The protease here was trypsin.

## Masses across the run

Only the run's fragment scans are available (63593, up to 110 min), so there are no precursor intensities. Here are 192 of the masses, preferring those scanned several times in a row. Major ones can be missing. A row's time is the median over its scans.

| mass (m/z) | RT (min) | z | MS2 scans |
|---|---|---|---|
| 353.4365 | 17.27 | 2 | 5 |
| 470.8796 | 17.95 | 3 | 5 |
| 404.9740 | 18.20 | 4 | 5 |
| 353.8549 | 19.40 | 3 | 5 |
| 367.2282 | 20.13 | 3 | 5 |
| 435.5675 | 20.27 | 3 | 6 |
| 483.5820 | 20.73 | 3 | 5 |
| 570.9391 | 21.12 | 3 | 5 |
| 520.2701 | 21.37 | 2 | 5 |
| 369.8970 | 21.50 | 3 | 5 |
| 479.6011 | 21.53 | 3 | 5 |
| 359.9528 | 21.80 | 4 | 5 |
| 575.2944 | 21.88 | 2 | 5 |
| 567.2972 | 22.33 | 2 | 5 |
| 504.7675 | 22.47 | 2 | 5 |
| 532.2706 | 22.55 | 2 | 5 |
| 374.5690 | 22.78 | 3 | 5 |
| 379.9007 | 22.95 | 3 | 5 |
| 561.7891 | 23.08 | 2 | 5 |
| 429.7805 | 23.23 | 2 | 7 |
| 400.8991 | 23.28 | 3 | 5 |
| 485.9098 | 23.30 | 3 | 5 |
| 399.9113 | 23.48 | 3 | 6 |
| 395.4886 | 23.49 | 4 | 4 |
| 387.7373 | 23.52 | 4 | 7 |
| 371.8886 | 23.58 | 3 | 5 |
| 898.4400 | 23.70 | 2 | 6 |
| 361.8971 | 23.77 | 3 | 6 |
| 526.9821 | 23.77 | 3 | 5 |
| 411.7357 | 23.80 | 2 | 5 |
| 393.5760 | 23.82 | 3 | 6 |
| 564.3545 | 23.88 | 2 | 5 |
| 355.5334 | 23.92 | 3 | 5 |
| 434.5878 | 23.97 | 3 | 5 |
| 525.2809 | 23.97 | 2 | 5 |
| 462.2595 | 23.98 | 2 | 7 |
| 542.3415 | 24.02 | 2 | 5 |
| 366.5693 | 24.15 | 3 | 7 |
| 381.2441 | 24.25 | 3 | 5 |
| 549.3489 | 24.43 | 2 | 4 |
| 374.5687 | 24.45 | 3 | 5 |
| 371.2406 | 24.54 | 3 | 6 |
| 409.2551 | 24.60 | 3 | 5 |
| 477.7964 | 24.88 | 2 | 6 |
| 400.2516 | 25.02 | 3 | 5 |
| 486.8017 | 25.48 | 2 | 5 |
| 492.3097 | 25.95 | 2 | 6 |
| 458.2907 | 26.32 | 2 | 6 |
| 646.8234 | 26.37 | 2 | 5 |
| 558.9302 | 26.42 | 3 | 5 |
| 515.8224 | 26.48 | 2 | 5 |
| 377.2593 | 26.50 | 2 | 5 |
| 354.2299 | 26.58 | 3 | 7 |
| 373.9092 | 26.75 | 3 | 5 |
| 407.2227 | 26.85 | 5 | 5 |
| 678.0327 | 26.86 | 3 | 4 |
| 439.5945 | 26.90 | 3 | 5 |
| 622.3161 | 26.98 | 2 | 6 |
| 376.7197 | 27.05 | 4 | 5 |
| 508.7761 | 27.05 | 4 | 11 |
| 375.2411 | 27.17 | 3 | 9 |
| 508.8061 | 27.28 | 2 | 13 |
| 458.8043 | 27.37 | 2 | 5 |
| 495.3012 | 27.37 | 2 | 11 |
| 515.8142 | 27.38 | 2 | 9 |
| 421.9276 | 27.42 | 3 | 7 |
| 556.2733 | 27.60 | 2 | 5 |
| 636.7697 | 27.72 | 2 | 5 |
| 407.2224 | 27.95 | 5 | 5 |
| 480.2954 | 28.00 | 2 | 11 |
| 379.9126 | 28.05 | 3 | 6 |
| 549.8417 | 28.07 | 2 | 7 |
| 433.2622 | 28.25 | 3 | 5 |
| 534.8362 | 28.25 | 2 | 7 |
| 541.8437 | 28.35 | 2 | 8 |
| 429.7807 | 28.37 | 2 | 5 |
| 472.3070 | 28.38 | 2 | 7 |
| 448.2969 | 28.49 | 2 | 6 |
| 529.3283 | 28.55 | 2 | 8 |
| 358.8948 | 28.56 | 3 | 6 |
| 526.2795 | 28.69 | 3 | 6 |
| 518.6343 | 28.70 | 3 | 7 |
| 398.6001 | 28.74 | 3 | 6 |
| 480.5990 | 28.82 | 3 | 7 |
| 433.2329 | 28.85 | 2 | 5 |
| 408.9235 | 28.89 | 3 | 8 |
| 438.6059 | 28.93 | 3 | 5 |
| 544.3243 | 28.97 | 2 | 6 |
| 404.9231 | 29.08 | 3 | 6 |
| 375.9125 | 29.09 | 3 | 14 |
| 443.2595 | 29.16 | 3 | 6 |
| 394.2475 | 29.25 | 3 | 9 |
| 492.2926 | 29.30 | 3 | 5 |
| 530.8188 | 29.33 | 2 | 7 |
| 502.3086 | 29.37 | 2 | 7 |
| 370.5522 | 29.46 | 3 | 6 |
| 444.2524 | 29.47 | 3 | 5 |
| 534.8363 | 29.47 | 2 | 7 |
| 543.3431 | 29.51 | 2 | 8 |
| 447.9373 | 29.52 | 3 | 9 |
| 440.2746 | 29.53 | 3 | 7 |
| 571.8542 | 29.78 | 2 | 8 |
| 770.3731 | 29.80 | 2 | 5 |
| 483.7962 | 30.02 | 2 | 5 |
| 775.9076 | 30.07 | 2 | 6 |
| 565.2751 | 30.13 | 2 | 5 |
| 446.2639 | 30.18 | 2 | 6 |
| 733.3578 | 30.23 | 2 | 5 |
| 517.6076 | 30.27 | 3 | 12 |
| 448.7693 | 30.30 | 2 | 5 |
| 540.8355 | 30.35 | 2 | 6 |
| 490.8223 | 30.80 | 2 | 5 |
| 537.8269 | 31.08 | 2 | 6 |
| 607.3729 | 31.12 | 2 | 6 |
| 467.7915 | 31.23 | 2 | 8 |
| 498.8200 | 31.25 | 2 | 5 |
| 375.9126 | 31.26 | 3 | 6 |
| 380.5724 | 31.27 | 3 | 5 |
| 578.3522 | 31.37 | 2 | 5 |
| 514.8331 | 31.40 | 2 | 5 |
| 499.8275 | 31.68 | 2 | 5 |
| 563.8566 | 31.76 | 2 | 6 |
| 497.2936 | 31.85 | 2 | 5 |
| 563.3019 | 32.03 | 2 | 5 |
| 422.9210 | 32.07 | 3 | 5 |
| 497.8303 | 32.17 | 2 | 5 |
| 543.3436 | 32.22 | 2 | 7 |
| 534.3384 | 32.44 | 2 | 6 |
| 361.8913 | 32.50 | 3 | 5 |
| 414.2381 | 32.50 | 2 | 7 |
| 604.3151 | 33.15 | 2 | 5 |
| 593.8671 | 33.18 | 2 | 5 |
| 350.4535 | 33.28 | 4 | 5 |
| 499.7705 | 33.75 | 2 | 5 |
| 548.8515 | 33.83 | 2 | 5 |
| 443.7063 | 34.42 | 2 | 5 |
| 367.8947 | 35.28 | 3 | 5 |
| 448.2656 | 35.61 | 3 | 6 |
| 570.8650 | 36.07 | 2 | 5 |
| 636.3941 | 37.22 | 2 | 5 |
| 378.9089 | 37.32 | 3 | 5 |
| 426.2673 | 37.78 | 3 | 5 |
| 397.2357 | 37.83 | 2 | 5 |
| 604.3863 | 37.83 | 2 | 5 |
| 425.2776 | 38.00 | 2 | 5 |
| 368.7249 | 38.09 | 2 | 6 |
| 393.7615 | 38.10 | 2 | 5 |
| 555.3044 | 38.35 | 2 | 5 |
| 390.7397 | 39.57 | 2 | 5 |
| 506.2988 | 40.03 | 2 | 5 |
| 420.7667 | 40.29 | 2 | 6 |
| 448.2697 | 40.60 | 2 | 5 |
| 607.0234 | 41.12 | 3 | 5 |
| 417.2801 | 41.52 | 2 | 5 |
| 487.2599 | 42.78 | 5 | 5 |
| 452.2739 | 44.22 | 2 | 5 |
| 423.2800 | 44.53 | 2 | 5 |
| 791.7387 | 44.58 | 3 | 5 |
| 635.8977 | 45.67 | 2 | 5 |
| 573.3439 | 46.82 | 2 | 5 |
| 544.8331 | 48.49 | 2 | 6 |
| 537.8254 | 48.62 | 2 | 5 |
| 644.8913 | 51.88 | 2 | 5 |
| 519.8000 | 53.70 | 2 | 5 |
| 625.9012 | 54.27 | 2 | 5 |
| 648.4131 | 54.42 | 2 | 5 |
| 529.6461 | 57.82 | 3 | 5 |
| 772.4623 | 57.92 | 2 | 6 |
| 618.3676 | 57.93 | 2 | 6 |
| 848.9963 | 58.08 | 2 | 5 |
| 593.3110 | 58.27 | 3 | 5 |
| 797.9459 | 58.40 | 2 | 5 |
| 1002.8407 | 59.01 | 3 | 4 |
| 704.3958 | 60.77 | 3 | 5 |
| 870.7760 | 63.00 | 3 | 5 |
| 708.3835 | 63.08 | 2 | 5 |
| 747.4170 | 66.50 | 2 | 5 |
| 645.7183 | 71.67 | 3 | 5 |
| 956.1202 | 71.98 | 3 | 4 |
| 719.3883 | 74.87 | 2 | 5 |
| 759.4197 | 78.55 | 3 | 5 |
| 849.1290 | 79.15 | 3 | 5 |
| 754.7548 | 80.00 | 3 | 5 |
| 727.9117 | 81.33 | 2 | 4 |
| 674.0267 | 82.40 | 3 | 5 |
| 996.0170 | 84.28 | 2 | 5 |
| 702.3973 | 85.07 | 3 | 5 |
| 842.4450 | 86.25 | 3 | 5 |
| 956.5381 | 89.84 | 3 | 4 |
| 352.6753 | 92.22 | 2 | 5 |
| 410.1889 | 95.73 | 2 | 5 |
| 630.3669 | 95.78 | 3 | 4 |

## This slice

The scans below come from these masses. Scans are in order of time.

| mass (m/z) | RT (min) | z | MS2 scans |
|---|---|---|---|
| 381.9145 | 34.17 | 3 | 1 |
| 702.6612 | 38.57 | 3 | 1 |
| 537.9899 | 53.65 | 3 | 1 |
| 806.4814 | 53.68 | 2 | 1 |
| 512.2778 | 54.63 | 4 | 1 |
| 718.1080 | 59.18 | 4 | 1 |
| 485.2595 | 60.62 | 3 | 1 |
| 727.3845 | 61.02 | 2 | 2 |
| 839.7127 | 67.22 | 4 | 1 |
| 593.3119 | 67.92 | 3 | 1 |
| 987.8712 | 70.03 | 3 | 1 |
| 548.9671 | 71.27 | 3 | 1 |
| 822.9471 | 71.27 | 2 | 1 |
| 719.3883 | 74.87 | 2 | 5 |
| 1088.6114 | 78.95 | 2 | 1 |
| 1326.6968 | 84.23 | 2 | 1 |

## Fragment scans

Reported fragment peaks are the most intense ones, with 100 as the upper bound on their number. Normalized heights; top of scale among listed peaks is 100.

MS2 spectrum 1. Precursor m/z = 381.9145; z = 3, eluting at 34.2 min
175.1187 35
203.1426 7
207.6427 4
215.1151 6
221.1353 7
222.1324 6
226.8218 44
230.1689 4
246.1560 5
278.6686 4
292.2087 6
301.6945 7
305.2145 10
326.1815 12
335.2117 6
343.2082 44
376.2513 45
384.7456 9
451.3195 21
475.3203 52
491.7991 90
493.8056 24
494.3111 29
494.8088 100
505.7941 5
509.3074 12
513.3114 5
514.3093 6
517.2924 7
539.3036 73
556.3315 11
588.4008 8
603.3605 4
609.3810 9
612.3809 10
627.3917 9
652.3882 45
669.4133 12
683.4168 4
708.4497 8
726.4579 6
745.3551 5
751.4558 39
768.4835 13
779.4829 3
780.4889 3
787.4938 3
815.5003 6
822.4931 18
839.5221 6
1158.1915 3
Ions assigned: 175.1187: y1; 246.1560: y2; 343.2082: y3; 556.3315: y5; 278.6686: y5++; 669.4133: y6; 335.2117: y6++; 768.4835: y7; 384.7456: y7++; 376.2513: b1; 475.3203: b2; 588.4008: b3; 326.1815: y3-NH3; 539.3036: y5-NH3; 652.3882: y6-NH3; 751.4558: y7-NH3; 305.2145: whole tag
Peptide candidates: {"(tmtpro)-AVIGRPAR": "99%"}

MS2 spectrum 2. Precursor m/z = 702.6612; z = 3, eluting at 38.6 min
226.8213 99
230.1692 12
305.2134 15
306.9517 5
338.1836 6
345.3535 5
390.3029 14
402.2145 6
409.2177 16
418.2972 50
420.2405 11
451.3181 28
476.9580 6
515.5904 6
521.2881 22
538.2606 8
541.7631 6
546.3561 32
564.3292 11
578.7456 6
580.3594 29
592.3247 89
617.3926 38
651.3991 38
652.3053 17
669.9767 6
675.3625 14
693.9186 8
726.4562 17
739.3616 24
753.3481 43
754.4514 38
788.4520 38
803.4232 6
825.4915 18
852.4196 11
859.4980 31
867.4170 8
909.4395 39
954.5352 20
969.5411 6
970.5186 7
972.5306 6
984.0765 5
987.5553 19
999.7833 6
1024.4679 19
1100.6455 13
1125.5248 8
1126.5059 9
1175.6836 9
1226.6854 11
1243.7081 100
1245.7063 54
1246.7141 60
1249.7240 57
Ions assigned: 338.1836: y2; 409.2177: y3; 538.2606: y4; 652.3053: y5; 753.3481: y6; 852.4196: y7; 909.4395: y8; 1024.4679: y9; 1125.5248: y10; 420.2405: b1; 521.2881: b2; 592.3247: b3; 739.3616: b4; 867.4170: b5; 675.3625: b4-CH4SO; 803.4232: b5-CH4SO; 564.3292: a3; 305.2134: whole tag
Peptide candidates: {"(tmtpro)-DTAM(ox)QNTDGVTNEAYR": "99%"}
Likely also present: (tmtpro)-LQAHAEK(tmtpro) [z=2] - 451.3181: y1; 546.3561: b2; 580.3594: y2; 617.3926: b3; 651.3991: y3; 754.4514: b4; 788.4520: y4; 825.4915: b5; 859.4980: y5; 954.5352: b6; 987.5553: y6

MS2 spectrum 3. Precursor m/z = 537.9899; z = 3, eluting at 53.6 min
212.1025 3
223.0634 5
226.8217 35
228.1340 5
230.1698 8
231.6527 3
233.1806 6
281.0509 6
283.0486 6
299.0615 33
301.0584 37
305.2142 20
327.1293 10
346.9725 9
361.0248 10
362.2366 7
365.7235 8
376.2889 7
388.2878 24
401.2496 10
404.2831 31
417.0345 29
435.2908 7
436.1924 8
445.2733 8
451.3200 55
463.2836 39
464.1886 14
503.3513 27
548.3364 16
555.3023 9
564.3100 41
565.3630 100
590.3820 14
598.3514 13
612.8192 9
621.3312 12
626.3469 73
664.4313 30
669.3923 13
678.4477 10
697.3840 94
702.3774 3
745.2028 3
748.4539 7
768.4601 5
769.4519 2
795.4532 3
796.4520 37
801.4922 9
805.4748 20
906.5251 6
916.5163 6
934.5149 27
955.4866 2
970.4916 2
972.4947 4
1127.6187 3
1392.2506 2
Ions assigned: 451.3200: y1; 565.3630: y2; 678.4477: y3; 404.2831: b1; 503.3513: b2; 590.3820: b3; 748.4539: b5; 805.4748: b6; 934.5149: b7; 548.3364: y2-NH3; 376.2889: a1; 906.5251: a7; 305.2142: whole tag
Peptide candidates: {"(tmtpro)-VVSTGGELNK(tmtpro)": "99%"}

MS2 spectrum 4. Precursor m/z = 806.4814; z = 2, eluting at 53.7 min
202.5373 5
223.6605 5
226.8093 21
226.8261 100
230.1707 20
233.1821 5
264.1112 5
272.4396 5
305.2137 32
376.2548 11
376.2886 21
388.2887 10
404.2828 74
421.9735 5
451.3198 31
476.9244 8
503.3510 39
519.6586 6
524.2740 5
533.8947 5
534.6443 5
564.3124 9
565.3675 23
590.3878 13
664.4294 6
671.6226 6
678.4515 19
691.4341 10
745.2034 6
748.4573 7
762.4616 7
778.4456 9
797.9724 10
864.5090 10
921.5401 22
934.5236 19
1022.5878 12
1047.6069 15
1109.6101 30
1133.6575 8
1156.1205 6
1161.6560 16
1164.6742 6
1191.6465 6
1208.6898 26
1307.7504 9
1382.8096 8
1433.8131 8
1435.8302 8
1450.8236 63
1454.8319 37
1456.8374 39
The same neutral mass as scan 3, at another charge and at about the same time. Recurring here: scan 3's b1, b2, b3, b5, b7, y1, y2 and y3.
Ions assigned: 451.3198: y1; 565.3675: y2; 678.4515: y3; 864.5090: y5; 921.5401: y6; 1022.5878: y7; 1109.6101: y8; 1208.6898: y9; 404.2828: b1; 503.3510: b2; 590.3878: b3; 691.4341: b4; 748.4573: b5; 934.5236: b7; 1047.6069: b8; 1161.6560: b9; 376.2886: a1; 1133.6575: a9; 797.9724: parent-NH3++; 305.2137: whole tag
Peptide candidates: {"(tmtpro)-VVSTGGELNK(tmtpro)": "99%"}

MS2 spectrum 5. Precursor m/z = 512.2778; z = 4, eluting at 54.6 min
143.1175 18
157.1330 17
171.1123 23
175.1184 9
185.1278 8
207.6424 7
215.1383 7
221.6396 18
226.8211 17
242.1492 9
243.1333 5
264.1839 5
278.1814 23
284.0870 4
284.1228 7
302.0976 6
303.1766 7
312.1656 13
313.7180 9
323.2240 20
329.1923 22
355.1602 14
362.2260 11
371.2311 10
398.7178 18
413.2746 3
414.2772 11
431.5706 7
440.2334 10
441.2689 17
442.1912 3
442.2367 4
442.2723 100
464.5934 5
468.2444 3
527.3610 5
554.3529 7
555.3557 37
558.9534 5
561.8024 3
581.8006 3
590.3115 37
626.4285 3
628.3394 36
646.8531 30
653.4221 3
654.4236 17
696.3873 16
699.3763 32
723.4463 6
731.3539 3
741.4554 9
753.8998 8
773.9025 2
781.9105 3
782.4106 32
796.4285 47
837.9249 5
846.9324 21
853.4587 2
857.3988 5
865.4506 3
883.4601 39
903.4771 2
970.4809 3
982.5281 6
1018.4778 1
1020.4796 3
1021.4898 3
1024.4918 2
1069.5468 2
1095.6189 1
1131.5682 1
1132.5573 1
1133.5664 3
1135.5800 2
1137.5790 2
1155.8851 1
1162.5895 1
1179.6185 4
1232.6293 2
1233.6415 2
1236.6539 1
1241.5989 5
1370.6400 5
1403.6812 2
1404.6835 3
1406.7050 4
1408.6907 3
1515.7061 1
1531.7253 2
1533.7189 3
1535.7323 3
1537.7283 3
Ions assigned: none
Peptide candidates: no peptide assigned
Seems to contain ions of: (tmtpro)-HLVSPADALPGR [z=3] - 175.1184: y1; 329.1923: y3; 555.3557: b2; 628.3394: y6; 654.4236: b3; 699.3763: y7; 741.4554: b4; 796.4285: y8; 883.4601: y9; 982.5281: y10; 1095.6189: b8

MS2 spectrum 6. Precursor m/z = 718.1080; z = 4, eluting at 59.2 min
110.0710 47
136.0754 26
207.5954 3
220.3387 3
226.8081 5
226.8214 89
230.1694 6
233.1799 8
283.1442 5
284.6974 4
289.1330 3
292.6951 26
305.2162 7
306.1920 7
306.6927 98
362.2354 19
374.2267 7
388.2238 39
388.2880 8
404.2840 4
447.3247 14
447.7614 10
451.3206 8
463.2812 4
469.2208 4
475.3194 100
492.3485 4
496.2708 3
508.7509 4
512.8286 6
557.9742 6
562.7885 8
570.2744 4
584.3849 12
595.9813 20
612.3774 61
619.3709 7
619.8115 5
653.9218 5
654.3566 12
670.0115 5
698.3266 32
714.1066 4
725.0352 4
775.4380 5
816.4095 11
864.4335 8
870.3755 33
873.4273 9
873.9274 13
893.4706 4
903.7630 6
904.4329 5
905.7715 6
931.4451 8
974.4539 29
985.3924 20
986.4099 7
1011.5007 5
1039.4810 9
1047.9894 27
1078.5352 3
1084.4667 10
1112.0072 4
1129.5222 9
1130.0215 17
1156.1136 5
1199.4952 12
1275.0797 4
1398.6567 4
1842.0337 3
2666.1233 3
Ions assigned: 469.2208: y3; 570.2744: y4; 698.3266: y5; 870.3755: y7; 985.3924: y8; 1084.4667: y9; 1199.4952: y10; 816.4095: y11++; 873.4273: y12++; 974.4539: y14++; 1047.9894: y15++; 1129.5222: y16++; 362.2354: b1; 475.3194: b2; 612.3774: b3; 306.6927: b3++; 775.4380: b4; 388.2238: b4++; 562.7885: b7++; 619.8115: b8++; 893.4706: b10++; 595.9813: b10+++; 289.1330: y2-NH3; 1039.4810: y15-NH3++; 496.2708: b6-H2O++; 447.3247: a2; 584.3849: a3; 110.0710: immonium H; 136.0754: immonium Y; 305.2162: whole tag; 873.9274: y12++ isotope; 1130.0215: y16++ isotope
Peptide candidates: {"(tmtpro)-GLHYFSDNK(tmtpro)DVDGDQTYMR": "99%"}

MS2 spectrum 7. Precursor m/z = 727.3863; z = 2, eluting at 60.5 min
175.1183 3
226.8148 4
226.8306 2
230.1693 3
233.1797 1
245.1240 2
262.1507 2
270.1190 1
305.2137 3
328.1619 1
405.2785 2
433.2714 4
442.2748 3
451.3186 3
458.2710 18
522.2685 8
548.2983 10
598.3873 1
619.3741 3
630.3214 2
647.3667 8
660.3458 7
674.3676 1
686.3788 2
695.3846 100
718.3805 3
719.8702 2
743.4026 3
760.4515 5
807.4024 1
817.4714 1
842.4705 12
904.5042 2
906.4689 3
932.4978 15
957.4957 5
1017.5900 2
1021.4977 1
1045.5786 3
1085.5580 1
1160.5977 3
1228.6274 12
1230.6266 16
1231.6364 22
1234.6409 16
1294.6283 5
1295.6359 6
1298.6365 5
Ions assigned: 175.1183: y1; 262.1507: y2; 522.2685: y4; 807.4024: y7; 906.4689: y8; 1021.4977: y9; 433.2714: b1; 548.2983: b2; 647.3667: b3; 760.4515: b4; 817.4714: b5; 932.4978: b6; 1045.5786: b7; 245.1240: y2-NH3; 458.2710: y4-CH4SO; 630.3214: y6-CH4SO; 743.4026: y7-CH4SO; 842.4705: y8-CH4SO; 957.4957: y9-CH4SO; 405.2785: a1; 619.3741: a3; 904.5042: a6; 1017.5900: a7; 695.3846: parent-CH4SO++; 718.3805: parent-H2O++; 305.2137: whole tag
Peptide candidates: {"(tmtpro)-QDVLGDLM(ox)SR": "99%"}

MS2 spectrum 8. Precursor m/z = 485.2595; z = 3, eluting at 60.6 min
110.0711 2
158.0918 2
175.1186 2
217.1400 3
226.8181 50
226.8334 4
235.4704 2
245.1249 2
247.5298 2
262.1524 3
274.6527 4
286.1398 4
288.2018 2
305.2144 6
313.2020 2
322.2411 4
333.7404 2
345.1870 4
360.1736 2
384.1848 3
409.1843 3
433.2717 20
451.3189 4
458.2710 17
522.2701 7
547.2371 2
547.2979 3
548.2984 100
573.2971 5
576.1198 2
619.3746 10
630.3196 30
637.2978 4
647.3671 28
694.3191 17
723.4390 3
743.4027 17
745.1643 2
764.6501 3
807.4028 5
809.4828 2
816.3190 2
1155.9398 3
Same neutral mass as scan 7, at another charge and at about the same time. Recurring here: that scan's b1, b2, b3, y1, y2, y4 and y7.
Ions assigned: 175.1186: y1; 262.1524: y2; 409.1843: y3; 522.2701: y4; 637.2978: y5; 694.3191: y6; 807.4028: y7; 433.2717: b1; 548.2984: b2; 647.3671: b3; 158.0918: y1-NH3; 245.1249: y2-NH3; 345.1870: y3-CH4SO; 458.2710: y4-CH4SO; 573.2971: y5-CH4SO; 630.3196: y6-CH4SO; 743.4027: y7-CH4SO; 619.3746: a3; 286.1398: int LGD; 305.2144: whole tag
Peptide candidates: {"(tmtpro)-QDVLGDLM(ox)SR": "99%"}

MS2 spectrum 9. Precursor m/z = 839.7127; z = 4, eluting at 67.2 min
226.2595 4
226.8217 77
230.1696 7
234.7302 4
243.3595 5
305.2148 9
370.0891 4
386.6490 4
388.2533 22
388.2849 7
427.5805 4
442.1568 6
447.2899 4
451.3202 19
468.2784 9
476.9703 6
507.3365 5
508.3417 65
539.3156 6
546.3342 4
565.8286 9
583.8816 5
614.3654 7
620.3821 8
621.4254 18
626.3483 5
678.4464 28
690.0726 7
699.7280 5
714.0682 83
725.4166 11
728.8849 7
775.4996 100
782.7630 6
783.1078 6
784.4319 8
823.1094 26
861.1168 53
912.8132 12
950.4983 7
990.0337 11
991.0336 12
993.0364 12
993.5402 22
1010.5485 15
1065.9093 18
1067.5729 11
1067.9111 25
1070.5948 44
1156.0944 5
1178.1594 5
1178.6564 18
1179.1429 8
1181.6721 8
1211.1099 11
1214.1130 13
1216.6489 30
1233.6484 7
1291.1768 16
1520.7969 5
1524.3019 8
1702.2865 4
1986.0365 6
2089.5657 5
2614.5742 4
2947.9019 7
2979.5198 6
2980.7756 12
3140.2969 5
Ions assigned: 451.3202: y1; 508.3417: y2; 621.4254: y3; 678.4464: y4; 775.4996: y5; 388.2533: y5++; 1216.6489: y9; 782.7630: y16+++; 468.2784: b1; 539.3156: b2; 626.3483: b3; 725.4166: b4; 1010.5485: b7; 1070.5948: b14++; 714.0682: b14+++; 784.4319: b16+++; 1233.6484: b17++; 1291.1768: b18++; 861.1168: b18+++; 442.1568: int DPND; 305.2148: whole tag
Peptide candidates: {"(tmtpro)-YASVLGDDRK(tmtpro)PLTDPNDDPGLGK(tmtpro)": "99%"}

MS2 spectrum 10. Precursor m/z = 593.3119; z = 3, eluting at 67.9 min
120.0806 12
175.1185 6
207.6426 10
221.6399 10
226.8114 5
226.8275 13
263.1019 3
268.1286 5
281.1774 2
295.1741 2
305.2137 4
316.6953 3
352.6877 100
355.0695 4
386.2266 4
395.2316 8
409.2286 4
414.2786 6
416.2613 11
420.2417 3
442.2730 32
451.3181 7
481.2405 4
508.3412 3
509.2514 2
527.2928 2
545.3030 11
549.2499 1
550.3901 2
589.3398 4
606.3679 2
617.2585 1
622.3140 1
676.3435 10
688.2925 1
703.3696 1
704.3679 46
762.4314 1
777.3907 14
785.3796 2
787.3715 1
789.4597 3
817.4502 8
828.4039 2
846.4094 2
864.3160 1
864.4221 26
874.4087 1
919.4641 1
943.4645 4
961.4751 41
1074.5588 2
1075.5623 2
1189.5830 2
Ions assigned: 175.1185: y1; 416.2613: y4; 545.3030: y5; 676.3435: y6; 777.3907: y7; 864.4221: y8; 961.4751: y9; 481.2405: y9++; 1074.5588: y10; 1189.5830: y11; 442.2730: b1; 221.6399: b1++; 589.3398: b2; 295.1741: b2++; 704.3679: b3; 352.6877: b3++; 817.4502: b4; 409.2286: b4++; 527.2928: y5-H2O; 846.4094: y8-H2O; 943.4645: y9-H2O; 414.2786: a1; 789.4597: a4; 263.1019: int FD; 617.2585: int PSTMEA; 120.0806: immonium F; 305.2137: whole tag; 1075.5623: y10 isotope
Peptide candidates: {"(tmtpro)-HFDIPSTMEAAVR": "99%"}

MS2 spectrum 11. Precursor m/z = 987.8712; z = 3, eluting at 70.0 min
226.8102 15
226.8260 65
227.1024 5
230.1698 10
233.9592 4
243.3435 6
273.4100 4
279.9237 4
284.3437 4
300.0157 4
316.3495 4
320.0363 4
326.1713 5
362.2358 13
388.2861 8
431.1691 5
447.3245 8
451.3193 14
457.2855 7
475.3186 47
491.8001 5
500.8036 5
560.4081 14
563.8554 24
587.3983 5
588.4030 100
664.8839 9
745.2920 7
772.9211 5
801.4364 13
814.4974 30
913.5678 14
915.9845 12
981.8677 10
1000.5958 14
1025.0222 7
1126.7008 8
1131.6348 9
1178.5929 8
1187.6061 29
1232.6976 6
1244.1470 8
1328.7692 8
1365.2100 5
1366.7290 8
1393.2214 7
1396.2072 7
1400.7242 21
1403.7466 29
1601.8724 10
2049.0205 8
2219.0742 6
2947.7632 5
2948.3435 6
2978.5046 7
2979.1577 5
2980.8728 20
Ions assigned: 451.3193: y1; 1126.7008: y4; 563.8554: y4++; 1328.7692: y6; 664.8839: y6++; 772.9211: y8++; 1601.8724: y9; 801.4364: y9++; 915.9845: y11++; 2049.0205: y13; 1025.0222: y13++; 1187.6061: y16++; 1244.1470: y17++; 362.2358: b1; 475.3186: b2; 588.4030: b3; 814.4974: b5; 913.5678: b6; 1000.5958: b7; 1131.6348: b8; 1232.6976: b9; 1178.5929: y16-H2O++; 1400.7242: b11-NH3; 447.3245: a2; 560.4081: a3; 981.8677: parent-H2O+++; 227.1024: int PE; 326.1713: int PEV
Peptide candidates: {"(tmtpro)-GLLPEVSMTQGSESDNEK(tmtpro)K(tmtpro)": "99%"}

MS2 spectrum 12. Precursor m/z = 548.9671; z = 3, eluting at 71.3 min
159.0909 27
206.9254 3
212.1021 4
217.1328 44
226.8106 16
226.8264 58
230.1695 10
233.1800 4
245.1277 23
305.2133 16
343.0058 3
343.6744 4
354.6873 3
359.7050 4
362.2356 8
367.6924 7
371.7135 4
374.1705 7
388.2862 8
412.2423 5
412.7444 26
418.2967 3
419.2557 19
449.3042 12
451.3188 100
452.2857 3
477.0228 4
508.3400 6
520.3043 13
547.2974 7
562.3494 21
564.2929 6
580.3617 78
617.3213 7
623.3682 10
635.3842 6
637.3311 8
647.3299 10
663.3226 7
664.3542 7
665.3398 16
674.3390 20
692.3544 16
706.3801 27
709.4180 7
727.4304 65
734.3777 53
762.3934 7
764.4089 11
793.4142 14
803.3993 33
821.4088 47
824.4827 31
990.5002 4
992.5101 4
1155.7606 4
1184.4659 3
Ions assigned: 451.3188: y1; 580.3617: y2; 727.4304: y3; 824.4827: y4; 412.7444: y4++; 362.2356: b1; 419.2557: b2; 734.3777: b4; 821.4088: b5; 562.3494: y2-H2O; 709.4180: y3-H2O; 803.3993: b5-H2O; 520.3043: a3; 706.3801: a4; 793.4142: a5; 217.1328: int PF-CO; 245.1277: int PF; 374.1705: int PFE; 159.0909: immonium W; 305.2133: whole tag
Peptide candidates: {"(tmtpro)-GGEWSPFEK(tmtpro)": "99%"}

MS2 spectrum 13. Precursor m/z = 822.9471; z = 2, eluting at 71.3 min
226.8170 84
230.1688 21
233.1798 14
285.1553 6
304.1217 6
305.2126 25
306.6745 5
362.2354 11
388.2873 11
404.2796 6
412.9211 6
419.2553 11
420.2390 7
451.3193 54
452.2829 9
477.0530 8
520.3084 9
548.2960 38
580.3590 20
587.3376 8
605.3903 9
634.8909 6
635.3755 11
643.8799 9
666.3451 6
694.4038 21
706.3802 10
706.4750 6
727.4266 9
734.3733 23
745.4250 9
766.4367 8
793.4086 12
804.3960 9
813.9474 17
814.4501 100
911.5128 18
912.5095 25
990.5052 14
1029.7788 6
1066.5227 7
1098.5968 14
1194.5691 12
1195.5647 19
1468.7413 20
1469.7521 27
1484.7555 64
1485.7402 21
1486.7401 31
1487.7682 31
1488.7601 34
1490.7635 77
Same neutral mass as scan 12, at another charge and at about the same time. The peaks in common include that scan's b1, b2, b4, y1, y2 and y3.
Ions assigned: 451.3193: y1; 580.3590: y2; 727.4266: y3; 911.5128: y5; 362.2354: b1; 419.2553: b2; 548.2960: b3; 734.3733: b4; 1194.5691: b8; 520.3084: a3; 706.3802: a4; 813.9474: parent-H2O++; 305.2126: whole tag
Peptide candidates: {"(tmtpro)-GGEWSPFEK(tmtpro)": "95%"}

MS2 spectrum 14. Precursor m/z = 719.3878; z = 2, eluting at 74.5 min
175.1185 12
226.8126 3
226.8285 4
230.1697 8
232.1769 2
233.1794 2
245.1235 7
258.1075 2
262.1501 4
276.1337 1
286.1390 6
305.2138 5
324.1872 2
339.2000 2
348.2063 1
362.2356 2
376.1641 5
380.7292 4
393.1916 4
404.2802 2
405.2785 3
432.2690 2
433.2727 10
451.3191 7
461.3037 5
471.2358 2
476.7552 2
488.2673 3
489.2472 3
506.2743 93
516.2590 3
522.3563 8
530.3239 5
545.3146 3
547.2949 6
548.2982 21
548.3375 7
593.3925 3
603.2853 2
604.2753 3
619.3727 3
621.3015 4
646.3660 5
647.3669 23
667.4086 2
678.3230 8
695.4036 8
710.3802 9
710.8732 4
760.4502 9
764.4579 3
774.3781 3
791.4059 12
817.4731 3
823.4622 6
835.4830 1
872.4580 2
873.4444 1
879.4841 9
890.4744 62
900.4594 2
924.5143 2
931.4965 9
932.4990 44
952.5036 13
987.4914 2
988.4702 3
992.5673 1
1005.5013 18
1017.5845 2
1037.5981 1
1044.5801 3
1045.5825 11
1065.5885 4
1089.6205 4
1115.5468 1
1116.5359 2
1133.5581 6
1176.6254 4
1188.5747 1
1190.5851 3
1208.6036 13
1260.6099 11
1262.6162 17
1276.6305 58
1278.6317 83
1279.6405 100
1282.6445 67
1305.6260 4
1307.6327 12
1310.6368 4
Against scan 8, this peptide measures about 16.00 Da lighter. Shared peaks include that scan's b1, b2, b3, y1 and y2. Moved by the same mass: scan 8's y3 to 393.1916, y4 to 506.2743, y5 to 621.3015, y6 to 678.3230, y7 to 791.4059.
Ions assigned: 175.1185: y1; 262.1501: y2; 393.1916: y3; 506.2743: y4; 621.3015: y5; 678.3230: y6; 791.4059: y7; 890.4744: y8; 1005.5013: y9; 433.2727: b1; 548.2982: b2; 647.3669: b3; 760.4502: b4; 817.4731: b5; 932.4990: b6; 1045.5825: b7; 1176.6254: b8; 245.1235: y2-NH3; 376.1641: y3-NH3; 488.2673: y4-H2O; 489.2472: y4-NH3; 603.2853: y5-H2O; 604.2753: y5-NH3; 774.3781: y7-NH3; 872.4580: y8-H2O; 873.4444: y8-NH3; 987.4914: y9-H2O; 988.4702: y9-NH3; 405.2785: a1; 619.3727: a3; 1017.5845: a7; 710.3802: parent-H2O++; 710.8732: parent-NH3++; 286.1390: int LGD; 305.2138: whole tag
Peptide candidates: {"(tmtpro)-QDVLGDLMSR": "99%"}
Likely also present: (tmtpro)-GVSFQELPIDGNAAK(tmtpro) [z=3] - 451.3191: y1; 461.3037: b2; 522.3563: y2; 548.3375: b3; 593.3925: y3; 695.4036: b4; 764.4579: y5; 823.4622: b5; 879.4841: y6; 952.5036: b6; 992.5673: y7; 1065.5885: b7; 1089.6205: y8

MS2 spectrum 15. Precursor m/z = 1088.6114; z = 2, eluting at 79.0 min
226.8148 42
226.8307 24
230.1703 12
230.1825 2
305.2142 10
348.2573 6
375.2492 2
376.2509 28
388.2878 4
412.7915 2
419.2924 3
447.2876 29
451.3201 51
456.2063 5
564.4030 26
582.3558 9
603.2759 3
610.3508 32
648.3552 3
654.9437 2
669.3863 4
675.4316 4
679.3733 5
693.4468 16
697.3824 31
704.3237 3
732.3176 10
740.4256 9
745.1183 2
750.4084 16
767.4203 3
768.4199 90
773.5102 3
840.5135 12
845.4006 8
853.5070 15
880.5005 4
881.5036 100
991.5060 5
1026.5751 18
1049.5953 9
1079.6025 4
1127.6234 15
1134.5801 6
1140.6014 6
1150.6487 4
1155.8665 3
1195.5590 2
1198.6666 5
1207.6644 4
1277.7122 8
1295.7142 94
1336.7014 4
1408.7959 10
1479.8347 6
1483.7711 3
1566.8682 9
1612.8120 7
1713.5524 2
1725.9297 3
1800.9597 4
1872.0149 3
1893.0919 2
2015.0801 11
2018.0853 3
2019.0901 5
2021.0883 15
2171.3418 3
Ions assigned: 451.3201: y1; 564.4030: y2; 693.4468: y3; 840.5135: y4; 1026.5751: y6; 1127.6234: y7; 1198.6666: y8; 1295.7142: y9; 648.3552: y9++; 1408.7959: y10; 1479.8347: y11; 740.4256: y11++; 1566.8682: y12; 1800.9597: y14; 376.2509: b1; 447.2876: b2; 610.3508: b3; 697.3824: b4; 768.4199: b5; 881.5036: b6; 1049.5953: b8; 1150.6487: b9; 1207.6644: b10; 1336.7014: b11; 1483.7711: b12; 1612.8120: b13; 675.4316: y3-H2O; 1277.7122: y9-H2O; 679.3733: b4-H2O; 750.4084: b5-H2O; 348.2573: a1; 419.2924: a2; 582.3558: a3; 669.3863: a4; 853.5070: a6; 1079.6025: parent-H2O++; 456.2063: int PATGE; 603.2759: int PATGEF; 305.2142: whole tag
Peptide candidates: {"(tmtpro)-AAYSALPATGEFEIK(tmtpro)": "99%"}

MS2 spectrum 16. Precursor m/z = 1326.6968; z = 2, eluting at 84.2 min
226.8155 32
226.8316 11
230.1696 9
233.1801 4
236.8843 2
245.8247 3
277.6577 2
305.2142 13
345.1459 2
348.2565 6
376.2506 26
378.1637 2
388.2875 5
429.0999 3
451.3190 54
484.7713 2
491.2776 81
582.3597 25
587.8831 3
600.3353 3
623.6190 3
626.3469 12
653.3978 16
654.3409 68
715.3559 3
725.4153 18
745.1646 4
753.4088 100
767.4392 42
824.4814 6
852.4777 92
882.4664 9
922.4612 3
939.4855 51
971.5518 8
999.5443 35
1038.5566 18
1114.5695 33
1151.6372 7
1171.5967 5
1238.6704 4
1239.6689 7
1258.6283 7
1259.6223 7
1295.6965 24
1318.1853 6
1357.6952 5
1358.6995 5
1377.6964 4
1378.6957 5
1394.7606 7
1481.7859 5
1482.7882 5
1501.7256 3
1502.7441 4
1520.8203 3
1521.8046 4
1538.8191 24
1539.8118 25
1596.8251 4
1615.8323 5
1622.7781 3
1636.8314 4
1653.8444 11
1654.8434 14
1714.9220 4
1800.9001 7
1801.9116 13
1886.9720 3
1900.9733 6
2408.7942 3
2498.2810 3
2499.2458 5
Ions assigned: 451.3190: y1; 582.3597: y2; 653.3978: y3; 767.4392: y4; 882.4664: y5; 939.4855: y6; 1038.5566: y7; 1151.6372: y8; 1238.6704: y9; 1295.6965: y10; 1394.7606: y11; 1481.7859: y12; 1538.8191: y13; 1653.8444: y14; 1800.9001: y15; 376.2506: b1; 491.2776: b2; 654.3409: b3; 753.4088: b4; 852.4777: b5; 999.5443: b6; 1114.5695: b7; 1171.5967: b8; 1258.6283: b9; 1357.6952: b10; 922.4612: y6-NH3; 1596.8251: b13-H2O; 348.2565: a1; 626.3469: a3; 725.4153: a4; 824.4814: a5; 971.5518: a6; 1318.1853: parent-NH3++; 378.1637: int DYV; 305.2142: whole tag; 1259.6223: b9 isotope; 1358.6995: b10 isotope; 1482.7882: y12 isotope; 1539.8118: y13 isotope; 1654.8434: y14 isotope; 1801.9116: y15 isotope
Peptide candidates: {"(tmtpro)-ADYVVFN(deam)GSVGSLVGDNAMK(tmtpro)": "99%"}

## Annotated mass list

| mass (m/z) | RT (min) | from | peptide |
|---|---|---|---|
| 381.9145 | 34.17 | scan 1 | (tmtpro)-AVIGRPAR |
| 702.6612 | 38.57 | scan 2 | (tmtpro)-DTAM(ox)QNTDGVTNEAYR |
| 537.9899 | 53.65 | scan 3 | (tmtpro)-VVSTGGELNK(tmtpro) |
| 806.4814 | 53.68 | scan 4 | (tmtpro)-VVSTGGELNK(tmtpro) |
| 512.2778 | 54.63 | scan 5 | unknown |
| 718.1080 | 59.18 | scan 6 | (tmtpro)-GLHYFSDNK(tmtpro)DVDGDQTYMR |
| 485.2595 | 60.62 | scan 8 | (tmtpro)-QDVLGDLM(ox)SR |
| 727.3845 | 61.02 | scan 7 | (tmtpro)-QDVLGDLM(ox)SR |
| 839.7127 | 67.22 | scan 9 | (tmtpro)-YASVLGDDRK(tmtpro)PLTDPNDDPGLGK(tmtpro) |
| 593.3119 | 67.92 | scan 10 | (tmtpro)-HFDIPSTMEAAVR |
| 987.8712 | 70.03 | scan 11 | (tmtpro)-GLLPEVSMTQGSESDNEK(tmtpro)K(tmtpro) |
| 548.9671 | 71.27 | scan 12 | (tmtpro)-GGEWSPFEK(tmtpro) |
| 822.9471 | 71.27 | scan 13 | (tmtpro)-GGEWSPFEK(tmtpro) |
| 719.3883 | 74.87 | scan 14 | (tmtpro)-QDVLGDLMSR |
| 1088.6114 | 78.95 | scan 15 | (tmtpro)-AAYSALPATGEFEIK(tmtpro) |
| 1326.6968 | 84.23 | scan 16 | (tmtpro)-ADYVVFN(deam)GSVGSLVGDNAMK(tmtpro) |